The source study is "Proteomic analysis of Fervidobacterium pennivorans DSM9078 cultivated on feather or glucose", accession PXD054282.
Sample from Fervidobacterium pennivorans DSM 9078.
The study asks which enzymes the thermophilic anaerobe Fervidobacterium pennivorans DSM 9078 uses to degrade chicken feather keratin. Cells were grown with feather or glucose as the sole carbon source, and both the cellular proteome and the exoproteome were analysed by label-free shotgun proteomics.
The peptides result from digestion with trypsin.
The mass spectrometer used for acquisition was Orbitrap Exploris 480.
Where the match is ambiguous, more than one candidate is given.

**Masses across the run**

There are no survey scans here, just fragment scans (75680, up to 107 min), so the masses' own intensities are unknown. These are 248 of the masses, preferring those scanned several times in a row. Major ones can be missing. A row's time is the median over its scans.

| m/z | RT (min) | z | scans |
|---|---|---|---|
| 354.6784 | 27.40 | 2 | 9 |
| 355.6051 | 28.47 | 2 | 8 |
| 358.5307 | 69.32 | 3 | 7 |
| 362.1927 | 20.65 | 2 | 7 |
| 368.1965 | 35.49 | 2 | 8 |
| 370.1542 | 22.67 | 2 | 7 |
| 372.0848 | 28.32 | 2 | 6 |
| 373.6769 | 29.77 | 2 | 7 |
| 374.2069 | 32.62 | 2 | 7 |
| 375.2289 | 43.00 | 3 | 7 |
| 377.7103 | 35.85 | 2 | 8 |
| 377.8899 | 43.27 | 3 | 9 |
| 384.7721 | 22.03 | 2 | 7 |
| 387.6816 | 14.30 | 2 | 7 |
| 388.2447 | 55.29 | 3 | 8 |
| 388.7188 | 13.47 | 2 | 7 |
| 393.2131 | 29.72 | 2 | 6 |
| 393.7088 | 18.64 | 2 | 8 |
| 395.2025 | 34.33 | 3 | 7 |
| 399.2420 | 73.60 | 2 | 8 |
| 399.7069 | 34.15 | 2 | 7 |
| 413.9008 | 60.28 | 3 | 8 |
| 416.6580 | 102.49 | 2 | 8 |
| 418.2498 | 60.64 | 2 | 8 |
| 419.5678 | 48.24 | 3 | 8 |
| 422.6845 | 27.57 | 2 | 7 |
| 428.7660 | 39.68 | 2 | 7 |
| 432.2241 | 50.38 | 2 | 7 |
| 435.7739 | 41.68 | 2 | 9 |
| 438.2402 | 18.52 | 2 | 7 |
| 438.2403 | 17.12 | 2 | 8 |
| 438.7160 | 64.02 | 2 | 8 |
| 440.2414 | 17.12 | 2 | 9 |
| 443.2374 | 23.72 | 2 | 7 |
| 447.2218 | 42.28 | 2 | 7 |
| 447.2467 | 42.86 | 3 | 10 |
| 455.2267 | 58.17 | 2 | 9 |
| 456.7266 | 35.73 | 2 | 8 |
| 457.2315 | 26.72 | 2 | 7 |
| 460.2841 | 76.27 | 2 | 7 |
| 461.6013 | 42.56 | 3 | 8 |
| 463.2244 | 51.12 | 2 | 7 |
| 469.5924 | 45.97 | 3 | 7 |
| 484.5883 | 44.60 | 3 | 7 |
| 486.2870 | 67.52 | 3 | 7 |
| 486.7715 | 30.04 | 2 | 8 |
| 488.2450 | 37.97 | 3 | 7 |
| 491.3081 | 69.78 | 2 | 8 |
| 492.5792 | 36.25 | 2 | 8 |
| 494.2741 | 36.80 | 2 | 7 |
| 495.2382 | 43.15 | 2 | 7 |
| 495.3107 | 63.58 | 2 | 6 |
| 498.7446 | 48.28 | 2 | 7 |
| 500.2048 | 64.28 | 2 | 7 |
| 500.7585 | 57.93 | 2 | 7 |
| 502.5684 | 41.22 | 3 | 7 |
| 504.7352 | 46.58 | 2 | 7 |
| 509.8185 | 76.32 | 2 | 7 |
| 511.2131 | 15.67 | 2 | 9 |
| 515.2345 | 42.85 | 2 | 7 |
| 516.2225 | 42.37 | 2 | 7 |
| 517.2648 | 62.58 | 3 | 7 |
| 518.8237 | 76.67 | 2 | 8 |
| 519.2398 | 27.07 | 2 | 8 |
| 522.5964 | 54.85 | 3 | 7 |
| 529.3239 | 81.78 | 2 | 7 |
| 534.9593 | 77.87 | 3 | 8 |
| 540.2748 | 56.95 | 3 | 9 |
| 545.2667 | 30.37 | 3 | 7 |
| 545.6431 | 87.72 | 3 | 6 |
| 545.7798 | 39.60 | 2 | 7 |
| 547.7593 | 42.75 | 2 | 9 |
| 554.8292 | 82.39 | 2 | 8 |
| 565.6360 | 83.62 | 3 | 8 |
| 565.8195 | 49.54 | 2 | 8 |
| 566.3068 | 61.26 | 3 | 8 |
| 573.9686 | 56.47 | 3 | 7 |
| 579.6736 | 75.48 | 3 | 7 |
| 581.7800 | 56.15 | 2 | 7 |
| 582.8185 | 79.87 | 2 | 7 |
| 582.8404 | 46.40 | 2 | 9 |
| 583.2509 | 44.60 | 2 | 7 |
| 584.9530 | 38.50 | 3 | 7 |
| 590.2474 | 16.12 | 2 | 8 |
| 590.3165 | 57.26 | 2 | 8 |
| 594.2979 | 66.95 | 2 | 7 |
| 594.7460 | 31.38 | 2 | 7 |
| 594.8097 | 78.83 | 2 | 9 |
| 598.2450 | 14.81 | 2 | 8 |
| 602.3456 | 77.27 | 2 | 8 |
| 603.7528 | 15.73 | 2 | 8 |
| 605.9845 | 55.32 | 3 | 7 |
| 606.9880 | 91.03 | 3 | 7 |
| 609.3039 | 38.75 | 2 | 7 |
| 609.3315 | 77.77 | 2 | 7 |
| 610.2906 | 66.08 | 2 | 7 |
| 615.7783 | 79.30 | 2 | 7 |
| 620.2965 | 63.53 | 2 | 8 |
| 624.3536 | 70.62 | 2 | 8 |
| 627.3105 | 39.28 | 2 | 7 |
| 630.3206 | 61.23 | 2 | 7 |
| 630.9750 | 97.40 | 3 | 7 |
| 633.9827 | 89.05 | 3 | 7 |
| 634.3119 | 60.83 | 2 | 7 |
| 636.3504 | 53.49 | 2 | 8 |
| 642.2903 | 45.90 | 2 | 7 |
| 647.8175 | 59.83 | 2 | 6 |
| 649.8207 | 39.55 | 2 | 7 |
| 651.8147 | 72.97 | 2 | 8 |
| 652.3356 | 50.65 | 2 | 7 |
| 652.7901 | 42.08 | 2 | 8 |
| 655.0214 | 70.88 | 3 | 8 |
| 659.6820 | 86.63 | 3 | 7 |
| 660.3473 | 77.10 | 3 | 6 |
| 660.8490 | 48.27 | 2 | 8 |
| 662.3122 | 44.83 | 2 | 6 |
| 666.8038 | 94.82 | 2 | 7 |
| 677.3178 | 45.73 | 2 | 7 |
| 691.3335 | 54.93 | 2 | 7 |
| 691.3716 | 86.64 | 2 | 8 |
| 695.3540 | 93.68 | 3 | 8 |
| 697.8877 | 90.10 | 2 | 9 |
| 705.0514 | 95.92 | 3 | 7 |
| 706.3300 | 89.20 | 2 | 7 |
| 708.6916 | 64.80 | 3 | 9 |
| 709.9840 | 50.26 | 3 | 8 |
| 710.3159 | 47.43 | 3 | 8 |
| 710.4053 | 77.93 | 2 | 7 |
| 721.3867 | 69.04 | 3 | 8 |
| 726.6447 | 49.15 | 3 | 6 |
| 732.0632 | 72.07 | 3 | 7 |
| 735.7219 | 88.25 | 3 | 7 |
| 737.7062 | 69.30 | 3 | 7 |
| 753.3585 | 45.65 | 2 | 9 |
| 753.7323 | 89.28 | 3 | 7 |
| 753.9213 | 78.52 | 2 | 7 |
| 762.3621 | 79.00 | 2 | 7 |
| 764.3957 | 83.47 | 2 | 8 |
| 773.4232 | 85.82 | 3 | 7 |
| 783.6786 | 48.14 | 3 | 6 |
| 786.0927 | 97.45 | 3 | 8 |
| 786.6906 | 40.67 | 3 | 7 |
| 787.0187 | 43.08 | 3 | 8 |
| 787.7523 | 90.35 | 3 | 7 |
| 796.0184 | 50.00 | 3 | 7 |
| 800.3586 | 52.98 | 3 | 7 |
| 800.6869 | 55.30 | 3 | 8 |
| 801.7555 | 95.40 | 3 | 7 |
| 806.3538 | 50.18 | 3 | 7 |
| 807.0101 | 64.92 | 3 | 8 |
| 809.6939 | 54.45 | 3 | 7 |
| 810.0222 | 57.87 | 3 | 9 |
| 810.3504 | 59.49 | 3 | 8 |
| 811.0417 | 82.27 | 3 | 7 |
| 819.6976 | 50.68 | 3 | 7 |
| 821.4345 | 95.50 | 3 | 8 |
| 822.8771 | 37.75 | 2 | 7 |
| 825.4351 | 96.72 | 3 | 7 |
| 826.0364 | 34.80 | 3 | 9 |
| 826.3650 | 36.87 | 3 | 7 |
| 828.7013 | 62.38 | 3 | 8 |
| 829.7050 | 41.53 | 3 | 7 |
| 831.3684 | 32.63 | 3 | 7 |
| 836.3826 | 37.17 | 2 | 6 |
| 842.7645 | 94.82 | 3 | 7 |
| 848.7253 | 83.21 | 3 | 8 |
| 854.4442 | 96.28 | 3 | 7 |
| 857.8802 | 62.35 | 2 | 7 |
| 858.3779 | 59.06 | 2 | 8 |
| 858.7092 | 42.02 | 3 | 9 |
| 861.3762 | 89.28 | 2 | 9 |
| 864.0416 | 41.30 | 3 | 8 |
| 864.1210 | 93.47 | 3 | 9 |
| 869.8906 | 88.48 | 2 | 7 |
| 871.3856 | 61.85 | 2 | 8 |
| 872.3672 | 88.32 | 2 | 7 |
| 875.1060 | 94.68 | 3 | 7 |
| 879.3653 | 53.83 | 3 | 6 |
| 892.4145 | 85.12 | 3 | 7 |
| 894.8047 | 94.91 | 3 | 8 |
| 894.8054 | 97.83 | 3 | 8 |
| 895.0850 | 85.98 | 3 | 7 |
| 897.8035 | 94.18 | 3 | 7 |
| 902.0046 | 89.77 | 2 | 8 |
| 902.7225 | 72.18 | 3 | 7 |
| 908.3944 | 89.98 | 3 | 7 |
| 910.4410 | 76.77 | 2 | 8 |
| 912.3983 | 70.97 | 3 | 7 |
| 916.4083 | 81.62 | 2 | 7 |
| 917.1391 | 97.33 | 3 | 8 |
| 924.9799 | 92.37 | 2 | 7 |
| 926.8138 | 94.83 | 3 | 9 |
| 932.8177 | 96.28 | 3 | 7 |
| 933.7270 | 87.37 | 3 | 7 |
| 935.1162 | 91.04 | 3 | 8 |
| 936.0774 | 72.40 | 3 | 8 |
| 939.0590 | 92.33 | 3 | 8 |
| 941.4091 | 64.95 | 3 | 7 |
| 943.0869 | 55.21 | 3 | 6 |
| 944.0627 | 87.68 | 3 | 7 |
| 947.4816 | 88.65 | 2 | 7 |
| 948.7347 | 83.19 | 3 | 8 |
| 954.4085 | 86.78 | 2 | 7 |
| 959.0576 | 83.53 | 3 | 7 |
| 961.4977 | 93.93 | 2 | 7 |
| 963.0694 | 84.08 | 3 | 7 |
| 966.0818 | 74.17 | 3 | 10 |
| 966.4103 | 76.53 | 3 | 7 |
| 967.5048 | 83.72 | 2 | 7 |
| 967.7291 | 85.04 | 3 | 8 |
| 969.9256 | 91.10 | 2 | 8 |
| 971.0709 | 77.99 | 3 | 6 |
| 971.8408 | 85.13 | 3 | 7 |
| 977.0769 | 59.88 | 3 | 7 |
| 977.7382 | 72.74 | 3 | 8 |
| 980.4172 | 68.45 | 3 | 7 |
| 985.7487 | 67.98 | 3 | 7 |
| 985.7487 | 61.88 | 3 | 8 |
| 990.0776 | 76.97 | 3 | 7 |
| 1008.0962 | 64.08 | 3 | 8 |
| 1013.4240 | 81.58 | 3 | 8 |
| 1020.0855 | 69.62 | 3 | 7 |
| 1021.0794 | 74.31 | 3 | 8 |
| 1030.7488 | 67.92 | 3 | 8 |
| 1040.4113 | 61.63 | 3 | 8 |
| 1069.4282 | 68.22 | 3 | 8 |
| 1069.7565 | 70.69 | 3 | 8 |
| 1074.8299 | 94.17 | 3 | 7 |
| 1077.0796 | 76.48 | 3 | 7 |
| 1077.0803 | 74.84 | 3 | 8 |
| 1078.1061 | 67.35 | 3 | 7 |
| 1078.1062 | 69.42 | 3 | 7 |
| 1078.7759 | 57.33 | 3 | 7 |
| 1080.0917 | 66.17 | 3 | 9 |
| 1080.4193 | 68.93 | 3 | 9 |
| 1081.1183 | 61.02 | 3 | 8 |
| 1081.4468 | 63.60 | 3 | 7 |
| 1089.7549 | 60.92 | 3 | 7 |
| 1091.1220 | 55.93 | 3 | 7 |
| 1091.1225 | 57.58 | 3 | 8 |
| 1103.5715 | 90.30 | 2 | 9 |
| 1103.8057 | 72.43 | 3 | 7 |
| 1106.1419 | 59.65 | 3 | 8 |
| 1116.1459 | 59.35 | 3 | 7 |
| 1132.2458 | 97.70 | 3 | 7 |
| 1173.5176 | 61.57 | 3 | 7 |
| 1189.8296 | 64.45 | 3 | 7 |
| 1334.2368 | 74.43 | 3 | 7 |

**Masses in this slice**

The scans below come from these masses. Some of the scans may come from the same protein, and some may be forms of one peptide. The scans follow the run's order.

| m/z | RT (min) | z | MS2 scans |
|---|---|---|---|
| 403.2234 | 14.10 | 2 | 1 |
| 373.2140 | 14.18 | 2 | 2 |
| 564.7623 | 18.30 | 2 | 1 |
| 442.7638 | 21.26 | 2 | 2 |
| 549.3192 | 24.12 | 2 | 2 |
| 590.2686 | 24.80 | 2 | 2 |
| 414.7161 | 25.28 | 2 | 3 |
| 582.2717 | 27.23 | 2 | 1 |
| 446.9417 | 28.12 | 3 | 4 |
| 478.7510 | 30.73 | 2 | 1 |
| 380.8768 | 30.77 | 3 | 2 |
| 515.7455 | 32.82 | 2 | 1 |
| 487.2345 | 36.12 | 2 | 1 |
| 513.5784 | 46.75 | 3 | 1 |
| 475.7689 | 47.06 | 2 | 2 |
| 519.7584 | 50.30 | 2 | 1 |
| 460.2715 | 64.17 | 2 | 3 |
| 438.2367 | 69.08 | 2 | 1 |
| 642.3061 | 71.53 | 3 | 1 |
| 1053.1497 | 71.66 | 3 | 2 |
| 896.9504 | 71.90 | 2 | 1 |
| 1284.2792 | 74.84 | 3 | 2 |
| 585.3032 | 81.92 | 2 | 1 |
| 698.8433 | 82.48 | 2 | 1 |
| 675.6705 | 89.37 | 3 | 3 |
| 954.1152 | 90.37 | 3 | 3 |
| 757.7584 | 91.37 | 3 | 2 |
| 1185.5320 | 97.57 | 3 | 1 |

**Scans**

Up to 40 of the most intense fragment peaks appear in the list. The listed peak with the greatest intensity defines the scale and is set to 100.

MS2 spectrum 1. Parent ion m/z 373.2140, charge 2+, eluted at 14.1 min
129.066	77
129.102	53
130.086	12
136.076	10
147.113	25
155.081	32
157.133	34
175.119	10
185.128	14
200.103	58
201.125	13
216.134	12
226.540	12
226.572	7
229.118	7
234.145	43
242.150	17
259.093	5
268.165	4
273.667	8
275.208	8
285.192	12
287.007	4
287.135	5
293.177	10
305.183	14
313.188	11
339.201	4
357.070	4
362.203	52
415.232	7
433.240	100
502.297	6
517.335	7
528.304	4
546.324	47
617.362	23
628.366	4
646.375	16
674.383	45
Peak assignments: 433.24 is y_5; 129.07 is b_2; 200.10 is b_3; 129.10 is y_1-18; 362.20 is y_4; 546.32 is y_6; 674.38 is y_8; 234.15 is y_2; 157.13 is internal AL-28; 147.11 is y_1; 617.36 is y_7; 242.15 is internal GAL; 185.13 is internal AL; 305.18 is y_3; 216.13 is y_2-18; 130.09 is y_1-17; 285.19 is a_4; 313.19 is b_4; 273.67 is y_6(2+); 415.23 is y_5-18; 287.14 is internal AGAS
Candidate: AGALAGASK (firm)
From: Uncharacterized protein (Ferpe_1999, H9UEV4)

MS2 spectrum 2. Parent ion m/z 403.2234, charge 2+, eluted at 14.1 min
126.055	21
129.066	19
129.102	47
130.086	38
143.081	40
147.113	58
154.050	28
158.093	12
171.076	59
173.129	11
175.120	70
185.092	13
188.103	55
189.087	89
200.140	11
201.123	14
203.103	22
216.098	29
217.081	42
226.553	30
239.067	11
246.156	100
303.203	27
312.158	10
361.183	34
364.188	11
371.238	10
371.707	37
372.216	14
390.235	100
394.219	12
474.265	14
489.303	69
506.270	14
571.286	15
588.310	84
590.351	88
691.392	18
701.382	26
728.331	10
Peak assignments: 390.24 is y_4; 590.35 is y_6; 489.30 is y_5; 147.11 is y_1; 188.10 is a_2; 129.10 is y_1-18; 130.09 is y_1-17; 216.10 is b_2; 303.20 is y_3; 691.39 is y_7; 394.22 is prec-18(2+)
Candidate: NTTVSGVK (firm)
From: Uncharacterized protein (Ferpe_1999, H9UEV4)

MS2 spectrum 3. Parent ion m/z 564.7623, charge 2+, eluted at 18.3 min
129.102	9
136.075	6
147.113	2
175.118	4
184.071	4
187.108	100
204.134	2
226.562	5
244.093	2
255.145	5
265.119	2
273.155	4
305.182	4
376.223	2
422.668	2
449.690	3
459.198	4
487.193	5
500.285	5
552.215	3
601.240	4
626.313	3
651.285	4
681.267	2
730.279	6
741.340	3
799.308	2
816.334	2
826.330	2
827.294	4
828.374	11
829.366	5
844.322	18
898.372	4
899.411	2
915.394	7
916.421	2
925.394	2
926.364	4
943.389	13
Peak assignments: 187.11 is y_2-17; 828.37 is y_8; 129.10 is y_1-18; 136.08 is imm(Y); 184.07 is b_3-18; 305.18 is y_3; 741.34 is y_7; 626.31 is y_6; 147.11 is y_1; 204.13 is y_2; 925.39 is b_10; 376.22 is y_4
Candidate: GSGVSDSYATGK (firm)
From: Uncharacterized protein (Ferpe_1999, H9UEV4)

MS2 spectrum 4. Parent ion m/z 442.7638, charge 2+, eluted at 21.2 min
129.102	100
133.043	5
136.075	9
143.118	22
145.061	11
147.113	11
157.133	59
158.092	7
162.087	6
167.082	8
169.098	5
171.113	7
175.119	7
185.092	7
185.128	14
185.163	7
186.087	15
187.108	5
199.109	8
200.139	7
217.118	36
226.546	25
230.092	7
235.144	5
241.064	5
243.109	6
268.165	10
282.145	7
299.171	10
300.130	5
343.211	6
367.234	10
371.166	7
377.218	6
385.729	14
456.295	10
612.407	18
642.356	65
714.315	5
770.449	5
Peak assignments: 129.10 is y_1-18; 612.41 is y_6; 145.06 is b_2; 147.11 is y_1
Candidate: SGQPAVVVK (tentative)
From: Uncharacterized protein (Ferpe_1999, H9UEV4), if the peptide is right

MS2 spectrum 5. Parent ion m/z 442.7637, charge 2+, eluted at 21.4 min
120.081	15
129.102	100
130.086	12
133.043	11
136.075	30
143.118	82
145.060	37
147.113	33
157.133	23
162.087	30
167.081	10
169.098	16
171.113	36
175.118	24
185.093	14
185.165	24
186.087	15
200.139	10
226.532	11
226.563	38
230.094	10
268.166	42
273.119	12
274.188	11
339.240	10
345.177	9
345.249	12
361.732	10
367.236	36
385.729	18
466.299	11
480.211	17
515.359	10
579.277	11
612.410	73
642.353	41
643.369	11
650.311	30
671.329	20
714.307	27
Peak assignments: 129.10 is y_1-18; 612.41 is y_6; 145.06 is b_2; 147.11 is y_1; 345.25 is y_3; 273.12 is b_3; 130.09 is y_1-17; 515.36 is y_5
Candidate: SGQPAVVVK (firm)
From: Uncharacterized protein (Ferpe_1999, H9UEV4)

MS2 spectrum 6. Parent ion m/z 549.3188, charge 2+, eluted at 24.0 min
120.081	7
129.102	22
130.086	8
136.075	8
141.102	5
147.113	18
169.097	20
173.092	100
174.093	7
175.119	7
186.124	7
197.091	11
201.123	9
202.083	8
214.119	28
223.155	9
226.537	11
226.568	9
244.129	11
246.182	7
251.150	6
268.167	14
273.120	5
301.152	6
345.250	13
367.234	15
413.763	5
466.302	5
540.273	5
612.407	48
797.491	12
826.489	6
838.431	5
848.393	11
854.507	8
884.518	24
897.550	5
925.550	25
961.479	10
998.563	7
Against scan 5, the neutral mass is about 213.11 Da heavier. Shared peaks include scan 5's y_1, y_3 and y_6.
Peak assignments: 612.41 is y_6; 214.12 is b_2; 884.52 is y_9; 129.10 is y_1-18; 147.11 is y_1; 367.23 is internal PAVV; 268.17 is internal PAV; 345.25 is y_3; 797.49 is y_8; 197.09 is b_2-17; 130.09 is y_1-17; 998.56 is y_10; 246.18 is y_2; 186.12 is a_2; 301.15 is b_3; 466.30 is internal PAVVV; 273.12 is internal SGQ
Candidate: VNSGQPAVVVK (firm)
From: Uncharacterized protein (Ferpe_1999, H9UEV4)

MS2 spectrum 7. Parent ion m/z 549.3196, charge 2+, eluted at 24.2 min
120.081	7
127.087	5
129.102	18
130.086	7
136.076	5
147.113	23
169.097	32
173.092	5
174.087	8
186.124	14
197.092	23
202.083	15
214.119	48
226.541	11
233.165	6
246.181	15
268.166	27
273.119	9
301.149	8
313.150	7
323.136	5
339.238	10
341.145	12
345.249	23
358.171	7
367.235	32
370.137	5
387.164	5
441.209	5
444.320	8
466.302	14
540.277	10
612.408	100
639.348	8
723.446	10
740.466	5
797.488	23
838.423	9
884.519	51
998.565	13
The same precursor as scan 6 and at about the same time. Shared peaks include that scan's b_3, y_1, y_2, y_3, y_6, y_8, y_9 and y_10.
Peak assignments: 612.41 is y_6; 884.52 is y_9; 214.12 is b_2; 367.24 is internal PAVV; 169.10 is internal PA; 268.17 is internal PAV; 197.09 is b_2-17; 147.11 is y_1; 345.25 is y_3; 797.49 is y_8; 129.10 is y_1-18; 202.08 is internal NS; 246.18 is y_2; 466.30 is internal PAVVV; 186.12 is a_2; 998.57 is y_10; 341.15 is b_4-17; 723.45 is y_7-17; 273.12 is internal SGQ; 444.32 is y_4; 301.15 is b_3; 174.09 is internal NS-28; 358.17 is b_4; 130.09 is y_1-17; 387.16 is internal NSGQ; 740.47 is y_7
Candidate: VNSGQPAVVVK (firm)
From: Uncharacterized protein (Ferpe_1999, H9UEV4)

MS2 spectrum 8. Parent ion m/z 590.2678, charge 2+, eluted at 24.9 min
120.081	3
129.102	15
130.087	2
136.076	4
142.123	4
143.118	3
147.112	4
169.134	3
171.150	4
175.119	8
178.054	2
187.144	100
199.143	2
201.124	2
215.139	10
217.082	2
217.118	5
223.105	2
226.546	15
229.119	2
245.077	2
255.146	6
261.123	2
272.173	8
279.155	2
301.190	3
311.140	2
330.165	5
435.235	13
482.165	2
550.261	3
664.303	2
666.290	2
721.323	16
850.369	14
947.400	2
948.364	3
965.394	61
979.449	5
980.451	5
Peak assignments: 187.14 is a_2; 965.39 is y_8; 721.32 is y_6; 850.37 is y_7; 435.24 is y_3; 215.14 is b_2; 175.12 is y_1; 272.17 is y_2; 255.15 is y_2-17; 330.17 is b_3; 136.08 is imm(Y); 948.36 is y_8-17; 550.26 is y_4; 261.12 is internal YP; 664.30 is y_5; 217.08 is internal DE-28; 229.12 is internal ID; 245.08 is internal DE; 201.12 is internal ID-28
Candidate: TIDEGNDYPR (firm)
From: Uncharacterized protein (Ferpe_1999, H9UEV4)

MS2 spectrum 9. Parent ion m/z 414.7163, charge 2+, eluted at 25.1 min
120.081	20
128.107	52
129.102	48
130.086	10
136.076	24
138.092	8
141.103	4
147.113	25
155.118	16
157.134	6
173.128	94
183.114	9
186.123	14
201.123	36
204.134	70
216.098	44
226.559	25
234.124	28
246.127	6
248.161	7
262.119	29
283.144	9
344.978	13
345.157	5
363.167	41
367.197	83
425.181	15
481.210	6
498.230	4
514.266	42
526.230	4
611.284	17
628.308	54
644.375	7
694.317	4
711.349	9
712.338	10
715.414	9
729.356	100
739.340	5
Peak assignments: 729.36 is y_6; 173.13 is a_2; 367.20 is y_3; 204.13 is y_2; 628.31 is y_5; 129.10 is y_1-18; 216.10 is internal TN; 514.27 is y_4; 363.17 is internal TNF; 201.12 is b_2; 262.12 is internal NF; 234.12 is internal NF-28; 147.11 is y_1; 136.08 is imm(Y); 120.08 is imm(F); 611.28 is y_5-17; 425.18 is internal NFY; 186.12 is y_2-18; 130.09 is y_1-17; 183.11 is b_2-18; 711.35 is y_6-18; 345.16 is internal TNF-18; 526.23 is internal TNFY
Candidate: VTNFYGK (firm)
From: Uncharacterized protein (Ferpe_1999, H9UEV4)

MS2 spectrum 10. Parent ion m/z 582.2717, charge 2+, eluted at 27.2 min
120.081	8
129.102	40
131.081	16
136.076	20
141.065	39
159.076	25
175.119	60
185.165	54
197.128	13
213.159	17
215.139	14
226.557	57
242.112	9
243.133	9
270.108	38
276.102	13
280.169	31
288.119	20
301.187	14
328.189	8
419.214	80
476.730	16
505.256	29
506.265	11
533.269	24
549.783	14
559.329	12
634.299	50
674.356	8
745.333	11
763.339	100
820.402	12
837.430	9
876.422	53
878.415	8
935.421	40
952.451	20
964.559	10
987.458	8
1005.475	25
Peak assignments: 763.34 is y_6; 175.12 is y_1; 876.42 is y_7; 634.30 is y_5; 141.07 is b_2-18; 270.11 is b_3-18; 505.26 is y_4; 1005.48 is y_8; 159.08 is b_2; 288.12 is b_3; 131.08 is a_2; 215.14 is internal EI-28; 745.33 is y_6-18; 243.13 is internal EI; 987.46 is y_8-18
Candidate: GTEIEEC[Carbamidomethyl]AVR (firm)
From: Uncharacterized protein (Ferpe_1999, H9UEV4)

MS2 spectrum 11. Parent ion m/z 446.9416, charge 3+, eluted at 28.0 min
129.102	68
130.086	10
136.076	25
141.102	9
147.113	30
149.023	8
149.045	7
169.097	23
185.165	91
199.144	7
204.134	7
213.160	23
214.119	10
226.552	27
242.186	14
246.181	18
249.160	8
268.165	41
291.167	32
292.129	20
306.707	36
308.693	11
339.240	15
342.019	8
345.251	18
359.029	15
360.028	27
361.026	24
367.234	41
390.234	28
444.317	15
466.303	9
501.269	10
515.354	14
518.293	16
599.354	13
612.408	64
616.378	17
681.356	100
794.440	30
Against scan 7, the neutral mass is about 241.18 Da heavier. Recurring here: scan 7's y_1, y_2, y_3, y_4 and y_6. Shifted by that mass: that scan's b_4 to 599.35 (b_6 here).
Peak assignments: 129.10 is y_1-18; 612.41 is y_6; 367.23 is internal PAVV; 268.17 is internal PAV; 306.71 is y_6(2+); 147.11 is y_1; 246.18 is y_2; 345.25 is y_3; 444.32 is y_4; 242.19 is b_2; 515.35 is y_5; 599.35 is b_6; 130.09 is y_1-17; 466.30 is internal PAVVV
Candidate: LKVNSGQPAVVVK (firm)
From: Uncharacterized protein (Ferpe_1999, H9UEV4)

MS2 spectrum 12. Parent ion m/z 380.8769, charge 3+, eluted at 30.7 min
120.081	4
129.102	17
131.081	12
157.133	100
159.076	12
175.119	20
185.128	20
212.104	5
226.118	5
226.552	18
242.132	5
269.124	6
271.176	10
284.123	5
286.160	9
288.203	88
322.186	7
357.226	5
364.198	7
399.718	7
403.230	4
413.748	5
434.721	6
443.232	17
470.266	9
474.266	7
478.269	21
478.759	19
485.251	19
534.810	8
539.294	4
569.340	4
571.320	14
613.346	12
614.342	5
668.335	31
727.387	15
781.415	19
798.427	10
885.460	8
Peak assignments: 157.13 is a_2; 185.13 is b_2; 175.12 is y_1; 485.25 is y_3; 443.23 is y_7(2+); 727.39 is y_5; 159.08 is internal AS; 131.08 is internal AS-28; 613.35 is y_4; 798.43 is y_6; 885.46 is y_7; 322.19 is y_2; 399.72 is y_6(2+); 364.20 is y_5(2+); 434.72 is y_7-17(2+); 120.08 is imm(F)
Candidate: ALASANKYFR (firm)
From: Uncharacterized protein (Ferpe_1999, H9UEV4)

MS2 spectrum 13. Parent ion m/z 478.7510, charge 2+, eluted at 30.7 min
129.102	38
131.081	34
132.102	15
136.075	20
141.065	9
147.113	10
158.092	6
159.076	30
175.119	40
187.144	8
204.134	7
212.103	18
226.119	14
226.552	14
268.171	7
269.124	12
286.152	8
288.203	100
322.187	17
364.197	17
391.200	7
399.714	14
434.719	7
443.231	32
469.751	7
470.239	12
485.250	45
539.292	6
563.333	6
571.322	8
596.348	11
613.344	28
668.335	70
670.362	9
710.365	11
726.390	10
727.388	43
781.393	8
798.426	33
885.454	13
Relative to scan 12, the neutral mass is about 184.12 Da lighter. Recurring here: scan 12's y_3, y_4, y_5, y_5(2+), y_6, y_6(2+), y_7 and y_7(2+).
Peak assignments: 485.25 is y_3; 727.39 is y_5; 175.12 is y_1; 131.08 is a_2; 798.43 is y_6; 443.23 is y_7(2+); 159.08 is b_2; 613.34 is y_4; 136.08 is imm(Y); 212.10 is b_3-18; 322.19 is y_2; 364.20 is y_5(2+); 399.71 is y_6(2+); 885.45 is y_7; 470.24 is prec-17(2+); 710.37 is y_5-17; 141.07 is b_2-18; 781.39 is y_6-17; 434.72 is y_7-17(2+); 391.20 is y_6-17(2+); 158.09 is y_1-17
Candidate: ASANKYFR (firm)
From: Uncharacterized protein (Ferpe_1999, H9UEV4)

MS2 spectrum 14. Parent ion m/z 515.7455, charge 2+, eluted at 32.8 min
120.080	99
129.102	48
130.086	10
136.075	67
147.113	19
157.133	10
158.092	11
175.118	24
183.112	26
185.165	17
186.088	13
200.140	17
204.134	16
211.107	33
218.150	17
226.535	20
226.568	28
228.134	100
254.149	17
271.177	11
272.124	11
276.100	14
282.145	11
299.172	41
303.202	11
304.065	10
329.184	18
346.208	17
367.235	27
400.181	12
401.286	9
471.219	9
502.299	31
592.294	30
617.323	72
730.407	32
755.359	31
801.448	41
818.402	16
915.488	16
Peak assignments: 120.08 is imm(F); 136.08 is imm(Y); 129.10 is y_1-18; 755.36 is y_7; 592.29 is y_6; 147.11 is y_1; 204.13 is y_2; 303.20 is y_3; 272.12 is internal DVG; 130.09 is y_1-17; 471.22 is y_9-18(2+)
Candidate: AGFYSSDVGK (firm)
From: Uncharacterized protein (Ferpe_1999, H9UEV4)
Probably mixed in: LNAIDGVQAK, charge 2, m/z 514.79; its peaks: 218.15 is y_2; 228.13 is b_2; 299.17 is b_3; 346.21 is y_3; 502.30 is y_5; 617.32 is y_6; 730.41 is y_7; 801.45 is y_8; 915.49 is y_9

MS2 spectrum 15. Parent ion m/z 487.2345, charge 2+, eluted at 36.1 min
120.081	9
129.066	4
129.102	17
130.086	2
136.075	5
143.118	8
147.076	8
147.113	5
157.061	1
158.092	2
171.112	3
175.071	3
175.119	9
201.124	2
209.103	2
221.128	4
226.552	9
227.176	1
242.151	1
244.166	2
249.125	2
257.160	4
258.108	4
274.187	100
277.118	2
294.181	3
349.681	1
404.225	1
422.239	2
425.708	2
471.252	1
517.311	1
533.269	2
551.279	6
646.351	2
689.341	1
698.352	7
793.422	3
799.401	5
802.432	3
Peak assignments: 129.10 is y_1-18; 120.08 is imm(F); 147.08 is a_2; 698.35 is y_5; 551.28 is y_4; 799.40 is y_6; 147.11 is y_1; 258.11 is b_3-18; 175.07 is b_2; 294.18 is y_2; 130.09 is y_1-17; 533.27 is y_4-18; 422.24 is y_3; 157.06 is b_2-18; 349.68 is y_5(2+); 404.23 is y_3-18
Candidate: SSTFEQFK (firm)
From: Uncharacterized protein (Ferpe_1999, H9UEV4)

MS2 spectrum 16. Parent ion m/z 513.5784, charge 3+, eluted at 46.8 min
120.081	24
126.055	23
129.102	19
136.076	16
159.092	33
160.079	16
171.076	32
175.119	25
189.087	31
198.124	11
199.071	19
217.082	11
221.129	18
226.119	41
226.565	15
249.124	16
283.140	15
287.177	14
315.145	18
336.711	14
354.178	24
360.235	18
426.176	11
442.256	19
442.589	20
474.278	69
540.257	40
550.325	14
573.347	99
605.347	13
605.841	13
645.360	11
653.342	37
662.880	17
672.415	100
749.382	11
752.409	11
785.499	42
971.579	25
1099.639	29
Peak assignments: 120.08 is imm(F); 129.10 is y_1-18; 136.08 is imm(Y); 749.38 is y_6-17
Candidate: MTFTYEYDKVNK (tentative)
From: Uncharacterized protein (Ferpe_1999, H9UEV4), if the peptide is right

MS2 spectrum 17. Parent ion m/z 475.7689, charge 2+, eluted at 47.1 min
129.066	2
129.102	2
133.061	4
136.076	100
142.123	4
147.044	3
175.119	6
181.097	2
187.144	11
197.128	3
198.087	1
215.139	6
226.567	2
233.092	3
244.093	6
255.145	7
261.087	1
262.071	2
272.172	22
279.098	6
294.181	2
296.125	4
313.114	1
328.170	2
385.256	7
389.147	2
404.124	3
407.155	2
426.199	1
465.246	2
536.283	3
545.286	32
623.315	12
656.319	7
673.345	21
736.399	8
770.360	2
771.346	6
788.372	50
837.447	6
Peak assignments: 623.32 is y_6; 187.14 is a_2; 736.40 is y_7; 215.14 is b_2; 837.45 is y_8; 536.28 is y_5; 197.13 is b_2-18; 465.25 is y_4; 129.10 is y_1-18; 294.18 is y_2
Candidate: ITISAGNFK (good)
From: Uncharacterized protein (Ferpe_1999, H9UEV4)

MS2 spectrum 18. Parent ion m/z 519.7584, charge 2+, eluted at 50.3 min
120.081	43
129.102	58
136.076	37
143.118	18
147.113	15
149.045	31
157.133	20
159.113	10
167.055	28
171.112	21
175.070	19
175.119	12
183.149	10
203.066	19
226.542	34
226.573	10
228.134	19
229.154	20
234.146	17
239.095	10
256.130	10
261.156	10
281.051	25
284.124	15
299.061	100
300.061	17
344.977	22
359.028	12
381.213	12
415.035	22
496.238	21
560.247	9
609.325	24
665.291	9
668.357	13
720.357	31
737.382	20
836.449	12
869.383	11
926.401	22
Peak assignments: 129.10 is y_1-18; 120.08 is imm(F); 720.36 is y_6-17; 609.33 is y_5; 496.24 is y_4; 737.38 is y_6; 175.07 is a_2; 203.07 is b_2; 234.15 is y_2; 284.12 is b_3-18; 147.11 is y_1; 836.45 is y_7; 381.21 is y_3
Candidate: DSVQIDFSK (firm)
From: Uncharacterized protein (Ferpe_1999, H9UEV4)

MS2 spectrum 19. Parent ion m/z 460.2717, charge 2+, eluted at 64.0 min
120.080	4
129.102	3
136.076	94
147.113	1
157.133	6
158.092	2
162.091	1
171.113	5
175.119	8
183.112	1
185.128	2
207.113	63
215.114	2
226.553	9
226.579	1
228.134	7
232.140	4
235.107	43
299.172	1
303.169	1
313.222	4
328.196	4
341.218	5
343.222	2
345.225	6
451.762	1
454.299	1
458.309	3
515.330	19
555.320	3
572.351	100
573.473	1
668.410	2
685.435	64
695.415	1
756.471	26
Peak assignments: 572.35 is y_6; 136.08 is imm(Y); 685.44 is y_7; 207.11 is a_2; 235.11 is b_2; 756.47 is y_8; 515.33 is y_5; 175.12 is y_1; 228.13 is internal IGG; 157.13 is internal AI-28; 345.23 is y_3; 171.11 is internal IG; 341.22 is internal IGGL; 232.14 is y_2; 328.20 is y_3-17; 458.31 is y_4; 555.32 is y_6-17; 215.11 is y_2-17; 158.09 is y_1-17; 185.13 is internal AI; 343.22 is y_7(2+); 668.41 is y_7-17; 451.76 is prec-17(2+); 299.17 is internal AIGG
Candidate: YAIGGLLGR (firm)
From: Uncharacterized protein (Ferpe_1999, H9UEV4)

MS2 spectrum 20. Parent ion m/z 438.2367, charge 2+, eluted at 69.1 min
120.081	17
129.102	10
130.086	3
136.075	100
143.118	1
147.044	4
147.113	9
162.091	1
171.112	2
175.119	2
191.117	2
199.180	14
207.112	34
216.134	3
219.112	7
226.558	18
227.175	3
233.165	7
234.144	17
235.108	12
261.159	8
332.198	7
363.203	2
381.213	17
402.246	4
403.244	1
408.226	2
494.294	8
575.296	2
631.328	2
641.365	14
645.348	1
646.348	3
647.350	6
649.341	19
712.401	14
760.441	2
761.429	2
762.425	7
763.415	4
Peak assignments: 136.08 is imm(Y); 207.11 is a_2; 381.21 is y_3; 234.14 is y_2; 120.08 is imm(F); 712.40 is y_6; 641.37 is y_5; 235.11 is b_2; 129.10 is y_1-18; 147.11 is y_1; 261.16 is internal FL; 494.29 is y_4; 233.17 is internal FL-28; 219.11 is internal AF; 332.20 is internal AFL; 216.13 is y_2-18; 130.09 is y_1-17; 363.20 is y_3-18; 408.23 is internal FLF; 191.12 is internal AF-28
Candidate: YAFLFSK (firm)
From: Uncharacterized protein (Ferpe_1999, H9UEV4)

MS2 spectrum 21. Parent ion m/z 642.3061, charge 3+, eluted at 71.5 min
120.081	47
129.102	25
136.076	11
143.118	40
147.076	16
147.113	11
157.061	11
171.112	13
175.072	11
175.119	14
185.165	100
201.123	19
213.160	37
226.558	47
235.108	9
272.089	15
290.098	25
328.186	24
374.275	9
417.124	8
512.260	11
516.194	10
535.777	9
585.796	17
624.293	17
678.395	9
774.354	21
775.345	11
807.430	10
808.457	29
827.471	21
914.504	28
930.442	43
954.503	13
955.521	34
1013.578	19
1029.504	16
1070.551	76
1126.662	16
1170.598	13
Peak assignments: 120.08 is imm(F); 930.44 is y_9; 129.10 is y_1-18; 290.10 is b_3; 774.35 is y_7; 147.08 is a_2; 1029.50 is y_10; 272.09 is b_3-18; 512.26 is y_5; 175.07 is b_2; 147.11 is y_1; 157.06 is b_2-18
Candidate: SSDLSTSAFVGVFDGNGHK (good)
From: Uncharacterized protein (Ferpe_1999, H9UEV4)

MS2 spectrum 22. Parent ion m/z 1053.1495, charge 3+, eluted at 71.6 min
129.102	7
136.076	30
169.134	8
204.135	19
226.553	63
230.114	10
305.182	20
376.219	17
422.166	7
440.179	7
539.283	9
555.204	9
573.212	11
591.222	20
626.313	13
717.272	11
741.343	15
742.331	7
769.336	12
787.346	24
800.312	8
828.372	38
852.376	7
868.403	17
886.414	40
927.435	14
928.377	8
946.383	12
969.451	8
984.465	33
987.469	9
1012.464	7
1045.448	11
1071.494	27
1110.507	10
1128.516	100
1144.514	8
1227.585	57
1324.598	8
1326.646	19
Relative to scan 3, the neutral mass is about 2028.92 Da heavier. The peaks in common include that scan's y_2, y_3, y_4, y_6, y_7 and y_8.
Peak assignments: 1128.52 is y_12; 1227.59 is y_13; 886.41 is b_9; 828.37 is y_8; 984.47 is y_10; 136.08 is imm(Y); 1071.49 is y_11; 787.35 is b_8; 591.22 is b_6; 305.18 is y_3; 204.14 is y_2; 1326.65 is y_14; 868.40 is b_9-18; 376.22 is y_4; 741.34 is y_7; 927.44 is y_9; 626.31 is y_6; 769.34 is b_8-18; 573.21 is b_6-18; 1110.51 is y_12-18; 230.11 is internal TQ; 539.28 is y_5; 987.47 is b_10; 969.45 is b_10-18; 1324.60 is b_13; 129.10 is y_1-18
Candidate: ETGSTDPVVTSSYYDTQVVGSGVSDSYATGK (firm)
From: Uncharacterized protein (Ferpe_1999, H9UEV4)

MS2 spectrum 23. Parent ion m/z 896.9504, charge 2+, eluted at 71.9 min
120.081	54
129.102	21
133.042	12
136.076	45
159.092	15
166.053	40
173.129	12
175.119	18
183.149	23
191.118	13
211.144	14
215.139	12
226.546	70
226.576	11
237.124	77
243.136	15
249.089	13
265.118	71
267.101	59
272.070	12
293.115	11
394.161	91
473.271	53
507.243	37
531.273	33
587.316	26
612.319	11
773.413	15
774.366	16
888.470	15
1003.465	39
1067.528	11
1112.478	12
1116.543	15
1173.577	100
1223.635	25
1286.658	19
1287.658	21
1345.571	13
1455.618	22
Peak assignments: 1173.58 is y_12; 394.16 is b_3; 237.12 is a_2; 265.12 is b_2; 473.27 is y_5; 136.08 is imm(Y); 1003.47 is y_10; 507.24 is b_4; 587.32 is y_6; 1287.66 is y_13 isotope; 129.10 is y_1-18; 1286.66 is y_13; 1116.54 is y_11; 773.41 is y_8; 293.12 is internal YE
Candidate: TYELIGIDDSVNPSAAK (firm)
From: Uncharacterized protein (Ferpe_1999, H9UEV4)

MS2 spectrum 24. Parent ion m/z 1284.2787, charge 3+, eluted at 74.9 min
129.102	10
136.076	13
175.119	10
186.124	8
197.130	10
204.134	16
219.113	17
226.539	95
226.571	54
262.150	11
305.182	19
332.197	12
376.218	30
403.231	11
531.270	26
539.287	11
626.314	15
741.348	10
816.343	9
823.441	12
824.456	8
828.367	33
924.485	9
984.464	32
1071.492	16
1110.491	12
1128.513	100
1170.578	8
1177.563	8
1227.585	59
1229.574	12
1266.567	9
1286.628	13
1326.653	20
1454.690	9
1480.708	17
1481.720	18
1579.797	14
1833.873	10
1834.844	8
Against scan 22, this peptide measures about 693.39 Da heavier. The peaks in common include that scan's y_6, y_7, y_8, y_10, y_11, y_12, y_13 and y_14. Moved by the same mass: scan 22's b_8 to 1480.71 (b_14 here), b_9 to 1579.80 (b_15 here).
Peak assignments: 1128.51 is y_12; 1227.59 is y_13; 828.37 is y_8; 984.46 is y_10; 376.22 is y_4; 1326.65 is y_14; 305.18 is y_3; 1481.72 is b_14 isotope; 219.11 is b_2; 1480.71 is b_14; 1071.49 is y_11; 204.13 is y_2; 626.31 is y_6; 1579.80 is b_15; 136.08 is imm(Y); 823.44 is b_7; 332.20 is b_3; 1110.49 is y_12-18; 539.29 is y_5; 403.23 is b_4; 197.13 is internal PV; 129.10 is y_1-18; 1833.87 is y_18; 741.35 is y_7; 924.49 is b_8; 1454.69 is y_15; 186.12 is y_2-18
Candidate: AFIAYKETGSTDPVVTSSYYDTQVVGSGVSDSYATGK (firm)
From: Uncharacterized protein (Ferpe_1999, H9UEV4)

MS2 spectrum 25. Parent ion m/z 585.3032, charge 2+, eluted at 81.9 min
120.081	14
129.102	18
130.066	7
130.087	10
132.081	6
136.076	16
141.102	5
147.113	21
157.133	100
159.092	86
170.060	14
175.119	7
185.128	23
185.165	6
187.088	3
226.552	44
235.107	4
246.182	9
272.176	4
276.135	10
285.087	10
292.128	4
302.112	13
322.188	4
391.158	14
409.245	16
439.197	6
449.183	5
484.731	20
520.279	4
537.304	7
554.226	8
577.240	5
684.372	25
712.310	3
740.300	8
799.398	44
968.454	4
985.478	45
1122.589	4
Peak assignments: 157.13 is a_2; 159.09 is imm(W); 985.48 is y_7; 799.40 is y_6; 684.37 is y_5; 185.13 is b_2; 147.11 is y_1; 484.73 is y_7-17(2+); 129.10 is y_1-18; 409.25 is y_3; 136.08 is imm(Y); 120.08 is imm(F); 302.11 is internal WD; 276.14 is internal FQ; 130.09 is y_1-17; 246.18 is y_2; 554.23 is internal DFQY; 537.30 is y_4; 439.20 is internal FQY; 577.24 is internal WDFQ; 449.18 is internal WDF; 520.28 is y_4-17; 968.45 is y_7-17; 292.13 is internal QY
Candidate: ALWDFQYVK (firm)
From: Uncharacterized protein (Ferpe_1999, H9UEV4)

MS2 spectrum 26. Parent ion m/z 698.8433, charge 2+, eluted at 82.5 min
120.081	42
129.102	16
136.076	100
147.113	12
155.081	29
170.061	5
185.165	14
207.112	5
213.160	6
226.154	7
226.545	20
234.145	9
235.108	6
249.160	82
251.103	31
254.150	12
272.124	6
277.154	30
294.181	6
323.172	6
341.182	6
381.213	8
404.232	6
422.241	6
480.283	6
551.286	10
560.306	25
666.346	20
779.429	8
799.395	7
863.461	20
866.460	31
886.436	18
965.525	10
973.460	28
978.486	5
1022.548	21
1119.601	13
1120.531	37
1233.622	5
Against scan 15, this peptide measures about 423.22 Da heavier. Recurring here: scan 15's y_1, y_2, y_3, y_4 and y_6.
Peak assignments: 136.08 is imm(Y); 249.16 is a_2; 120.08 is imm(F); 1120.53 is y_9; 277.15 is b_2; 973.46 is y_8; 886.44 is y_7; 129.10 is y_1-18; 147.11 is y_1; 551.29 is y_4; 799.40 is y_6; 422.24 is y_3; 235.11 is internal FS; 294.18 is y_2; 404.23 is y_3-18; 1233.62 is y_10; 207.11 is internal FS-28
Candidate: YLFSSTFEQFK (firm)
From: Uncharacterized protein (Ferpe_1999, H9UEV4)

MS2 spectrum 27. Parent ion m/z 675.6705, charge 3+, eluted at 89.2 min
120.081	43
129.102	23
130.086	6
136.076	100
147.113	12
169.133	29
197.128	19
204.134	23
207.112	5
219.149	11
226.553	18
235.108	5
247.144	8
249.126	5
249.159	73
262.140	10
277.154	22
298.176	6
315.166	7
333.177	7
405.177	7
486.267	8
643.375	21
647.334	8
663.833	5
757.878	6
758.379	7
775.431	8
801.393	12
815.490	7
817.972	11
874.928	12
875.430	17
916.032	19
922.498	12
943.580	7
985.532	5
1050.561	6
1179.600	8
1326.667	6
Compared with scan 26, the neutral mass is about 628.32 Da heavier. The peaks in common include that scan's b_2 and y_1. Shifted by that mass: that scan's y_2 to 922.50 (y_8 here), y_3 to 1050.56 (y_9 here), y_4 to 1179.60 (y_10 here).
Peak assignments: 136.08 is imm(Y); 249.16 is a_2; 120.08 is imm(F); 204.13 is y_2; 129.10 is y_1-18; 277.15 is b_2; 875.43 is y_15(2+) isotope; 801.39 is y_14(2+); 922.50 is y_8; 874.93 is y_15(2+); 147.11 is y_1; 1179.60 is y_10; 775.43 is y_7; 647.33 is y_6; 405.18 is internal FEQ; 315.17 is y_3-18; 333.18 is y_3; 758.38 is y_13(2+) isotope; 1326.67 is y_11; 1050.56 is y_9; 757.88 is y_13(2+); 130.09 is y_1-17; 663.83 is y_11(2+); 207.11 is internal FS-28; 235.11 is internal FS
Candidate: YLFSSTFEQFKNSLEGK (firm)
From: Uncharacterized protein (Ferpe_1999, H9UEV4)

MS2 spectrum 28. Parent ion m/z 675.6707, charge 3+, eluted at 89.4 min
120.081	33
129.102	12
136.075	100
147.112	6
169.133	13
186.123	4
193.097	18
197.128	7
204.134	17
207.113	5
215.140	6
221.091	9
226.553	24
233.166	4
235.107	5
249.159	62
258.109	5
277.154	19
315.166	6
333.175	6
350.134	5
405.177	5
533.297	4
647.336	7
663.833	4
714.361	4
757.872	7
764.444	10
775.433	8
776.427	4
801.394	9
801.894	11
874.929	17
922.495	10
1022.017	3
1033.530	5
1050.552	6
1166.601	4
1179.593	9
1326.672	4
Same precursor as scan 27 and at about the same time. The peaks in common include that scan's y_8, y_9, y_10, y_11, y_11(2+), y_13(2+), y_14(2+) and y_15(2+).
Peak assignments: 136.08 is imm(Y); 249.16 is a_2; 120.08 is imm(F); 277.15 is b_2; 204.13 is y_2; 874.93 is y_15(2+); 129.10 is y_1-18; 801.89 is y_14(2+) isotope; 922.50 is y_8; 1179.59 is y_10; 801.39 is y_14(2+); 775.43 is y_7; 757.87 is y_13(2+); 647.34 is y_6; 147.11 is y_1; 1050.55 is y_9; 333.18 is y_3; 315.17 is y_3-18; 405.18 is internal FEQ; 235.11 is internal FS; 207.11 is internal FS-28; 258.11 is internal EQ; 1033.53 is y_9-17; 1326.67 is y_11; 663.83 is y_11(2+); 186.12 is y_2-18; 533.30 is y_5; 714.36 is y_12(2+)
Candidate: YLFSSTFEQFKNSLEGK (firm)
From: Uncharacterized protein (Ferpe_1999, H9UEV4)

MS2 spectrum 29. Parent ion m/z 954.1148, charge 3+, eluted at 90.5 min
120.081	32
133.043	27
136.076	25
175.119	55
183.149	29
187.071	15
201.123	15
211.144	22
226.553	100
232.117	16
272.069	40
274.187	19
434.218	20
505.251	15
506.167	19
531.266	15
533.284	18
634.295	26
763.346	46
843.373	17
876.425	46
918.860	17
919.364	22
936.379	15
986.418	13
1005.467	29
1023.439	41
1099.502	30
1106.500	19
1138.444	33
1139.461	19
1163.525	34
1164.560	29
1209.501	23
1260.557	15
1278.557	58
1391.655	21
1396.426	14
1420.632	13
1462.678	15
Relative to scan 10, the neutral mass is about 1696.79 Da heavier. Shared peaks include scan 10's y_1, y_4, y_5, y_6, y_7 and y_8.
Peak assignments: 1278.56 is y_11; 175.12 is y_1; 876.43 is y_7; 763.35 is y_6; 1163.53 is y_10; 1099.50 is b_12; 1005.47 is y_8; 133.04 is imm(C(cam)); 634.30 is y_5; 136.08 is imm(Y); 1391.66 is y_12; 274.19 is y_2; 1106.50 is y_9; 505.25 is y_4; 187.07 is internal GE; 1260.56 is y_11-18; 201.12 is b_2; 1462.68 is y_13; 986.42 is b_11
Candidate: VTYSGSGYGGGLIGEAIDGTEIEEC[Carbamidomethyl]AVR (firm)
From: Uncharacterized protein (Ferpe_1999, H9UEV4)

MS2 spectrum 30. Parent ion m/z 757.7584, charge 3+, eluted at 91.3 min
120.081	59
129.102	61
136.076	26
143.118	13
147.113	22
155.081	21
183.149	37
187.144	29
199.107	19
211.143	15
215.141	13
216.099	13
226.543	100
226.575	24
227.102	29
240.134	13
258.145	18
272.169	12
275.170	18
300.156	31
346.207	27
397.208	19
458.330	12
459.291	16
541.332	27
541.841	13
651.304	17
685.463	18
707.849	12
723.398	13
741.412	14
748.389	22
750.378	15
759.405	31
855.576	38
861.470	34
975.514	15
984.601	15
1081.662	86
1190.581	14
Peak assignments: 1081.66 is y_10; 129.10 is y_1-18; 120.08 is imm(F); 855.58 is y_8; 861.47 is b_7; 300.16 is internal EGI; 541.33 is y_10(2+); 147.11 is y_1; 748.39 is b_6; 397.21 is internal PEGI; 685.46 is y_6; 984.60 is y_9; 975.51 is b_8; 458.33 is y_4
Candidate: TKLEEFINSQPEGIVQVLVK (good)
From: Uncharacterized protein (Ferpe_1999, H9UEV4)

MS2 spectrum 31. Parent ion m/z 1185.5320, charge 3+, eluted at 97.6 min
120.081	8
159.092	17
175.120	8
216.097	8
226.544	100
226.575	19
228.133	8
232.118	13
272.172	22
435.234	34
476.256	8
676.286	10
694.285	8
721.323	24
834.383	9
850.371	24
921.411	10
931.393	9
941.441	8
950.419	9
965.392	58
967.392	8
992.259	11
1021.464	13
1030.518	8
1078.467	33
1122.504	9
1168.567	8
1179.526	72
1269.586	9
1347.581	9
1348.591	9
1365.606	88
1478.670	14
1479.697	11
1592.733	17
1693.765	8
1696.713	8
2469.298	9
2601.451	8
Relative to scan 8, this peptide measures about 2375.05 Da heavier. Shared peaks include that scan's y_1, y_2, y_3, y_6, y_7 and y_8.
Peak assignments: 1365.61 is y_11; 1179.53 is y_10; 965.39 is y_8; 435.23 is y_3; 1078.47 is y_9; 721.32 is y_6; 850.37 is y_7; 272.17 is y_2; 1592.73 is y_13; 159.09 is imm(W); 1478.67 is y_12; 1021.46 is b_9; 676.29 is b_6-18; 1348.59 is y_11-17; 950.42 is b_8; 1269.59 is b_11; 1122.50 is b_10; 1347.58 is y_11-18; 931.39 is b_16(2+); 175.12 is y_1; 228.13 is internal NI; 1693.77 is y_14; 1696.71 is b_15-18; 120.08 is imm(F); 216.10 is internal TN
Candidate: TTSEM[Oxidation]KQQATFSGWDFTNIWTIDEGNDYPR (firm)
From: Uncharacterized protein (Ferpe_1999, H9UEV4)

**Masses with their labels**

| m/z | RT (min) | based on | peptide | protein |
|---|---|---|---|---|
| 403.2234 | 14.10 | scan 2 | NTTVSGVK | Uncharacterized protein (H9UEV4) |
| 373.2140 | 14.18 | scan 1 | AGALAGASK | Uncharacterized protein (H9UEV4) |
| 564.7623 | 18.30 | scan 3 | GSGVSDSYATGK | Uncharacterized protein (H9UEV4) |
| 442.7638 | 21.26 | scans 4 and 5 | SGQPAVVVK | Uncharacterized protein (H9UEV4) |
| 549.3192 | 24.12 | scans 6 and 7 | VNSGQPAVVVK | Uncharacterized protein (H9UEV4) |
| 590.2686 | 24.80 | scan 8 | TIDEGNDYPR | Uncharacterized protein (H9UEV4) |
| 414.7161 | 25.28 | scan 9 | VTNFYGK | Uncharacterized protein (H9UEV4) |
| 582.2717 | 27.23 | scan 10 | GTEIEEC[Carbamidomethyl]AVR | Uncharacterized protein (H9UEV4) |
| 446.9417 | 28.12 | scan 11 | LKVNSGQPAVVVK | Uncharacterized protein (H9UEV4) |
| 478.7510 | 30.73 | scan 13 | ASANKYFR | Uncharacterized protein (H9UEV4) |
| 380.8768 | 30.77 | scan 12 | ALASANKYFR | Uncharacterized protein (H9UEV4) |
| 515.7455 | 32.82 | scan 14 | AGFYSSDVGK | Uncharacterized protein (H9UEV4) |
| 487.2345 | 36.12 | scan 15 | SSTFEQFK | Uncharacterized protein (H9UEV4) |
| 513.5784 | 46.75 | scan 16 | MTFTYEYDKVNK (uncertain) | Uncharacterized protein (H9UEV4), if the peptide is right |
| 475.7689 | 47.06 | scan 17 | ITISAGNFK | Uncharacterized protein (H9UEV4) |
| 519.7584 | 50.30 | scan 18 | DSVQIDFSK | Uncharacterized protein (H9UEV4) |
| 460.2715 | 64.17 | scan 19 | YAIGGLLGR | Uncharacterized protein (H9UEV4) |
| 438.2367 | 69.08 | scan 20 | YAFLFSK | Uncharacterized protein (H9UEV4) |
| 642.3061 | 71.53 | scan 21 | SSDLSTSAFVGVFDGNGHK | Uncharacterized protein (H9UEV4) |
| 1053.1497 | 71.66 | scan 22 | ETGSTDPVVTSSYYDTQVVGSGVSDSYATGK | Uncharacterized protein (H9UEV4) |
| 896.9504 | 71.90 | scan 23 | TYELIGIDDSVNPSAAK | Uncharacterized protein (H9UEV4) |
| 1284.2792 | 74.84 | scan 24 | AFIAYKETGSTDPVVTSSYYDTQVVGSGVSDSYATGK | Uncharacterized protein (H9UEV4) |
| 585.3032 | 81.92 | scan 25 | ALWDFQYVK | Uncharacterized protein (H9UEV4) |
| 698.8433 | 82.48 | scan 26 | YLFSSTFEQFK | Uncharacterized protein (H9UEV4) |
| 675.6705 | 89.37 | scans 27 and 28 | YLFSSTFEQFKNSLEGK | Uncharacterized protein (H9UEV4) |
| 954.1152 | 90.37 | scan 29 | VTYSGSGYGGGLIGEAIDGTEIEEC[Carbamidomethyl]AVR | Uncharacterized protein (H9UEV4) |
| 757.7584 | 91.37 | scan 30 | TKLEEFINSQPEGIVQVLVK | Uncharacterized protein (H9UEV4) |
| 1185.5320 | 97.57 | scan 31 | TTSEM[Oxidation]KQQATFSGWDFTNIWTIDEGNDYPR | Uncharacterized protein (H9UEV4) |

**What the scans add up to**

- Scans 1, 2, 3, 5, 6, 7, 8, 9, 10, 11, 12, 13, 14, 15, 17, 18, 19, 20, 21, 22, 23, 24, 25, 26, 27, 28, 29, 30 and 31: 27 peptides of Uncharacterized protein (Ferpe_1999, H9UEV4). These scans cover residues 81-90, 104-112, 144-152, 245-281, 289-295, 393-425, 470-479, 498-516, 557-565, 581-638 and 688-754 of its 759 residues. Scans 4 and 16 may belong here too.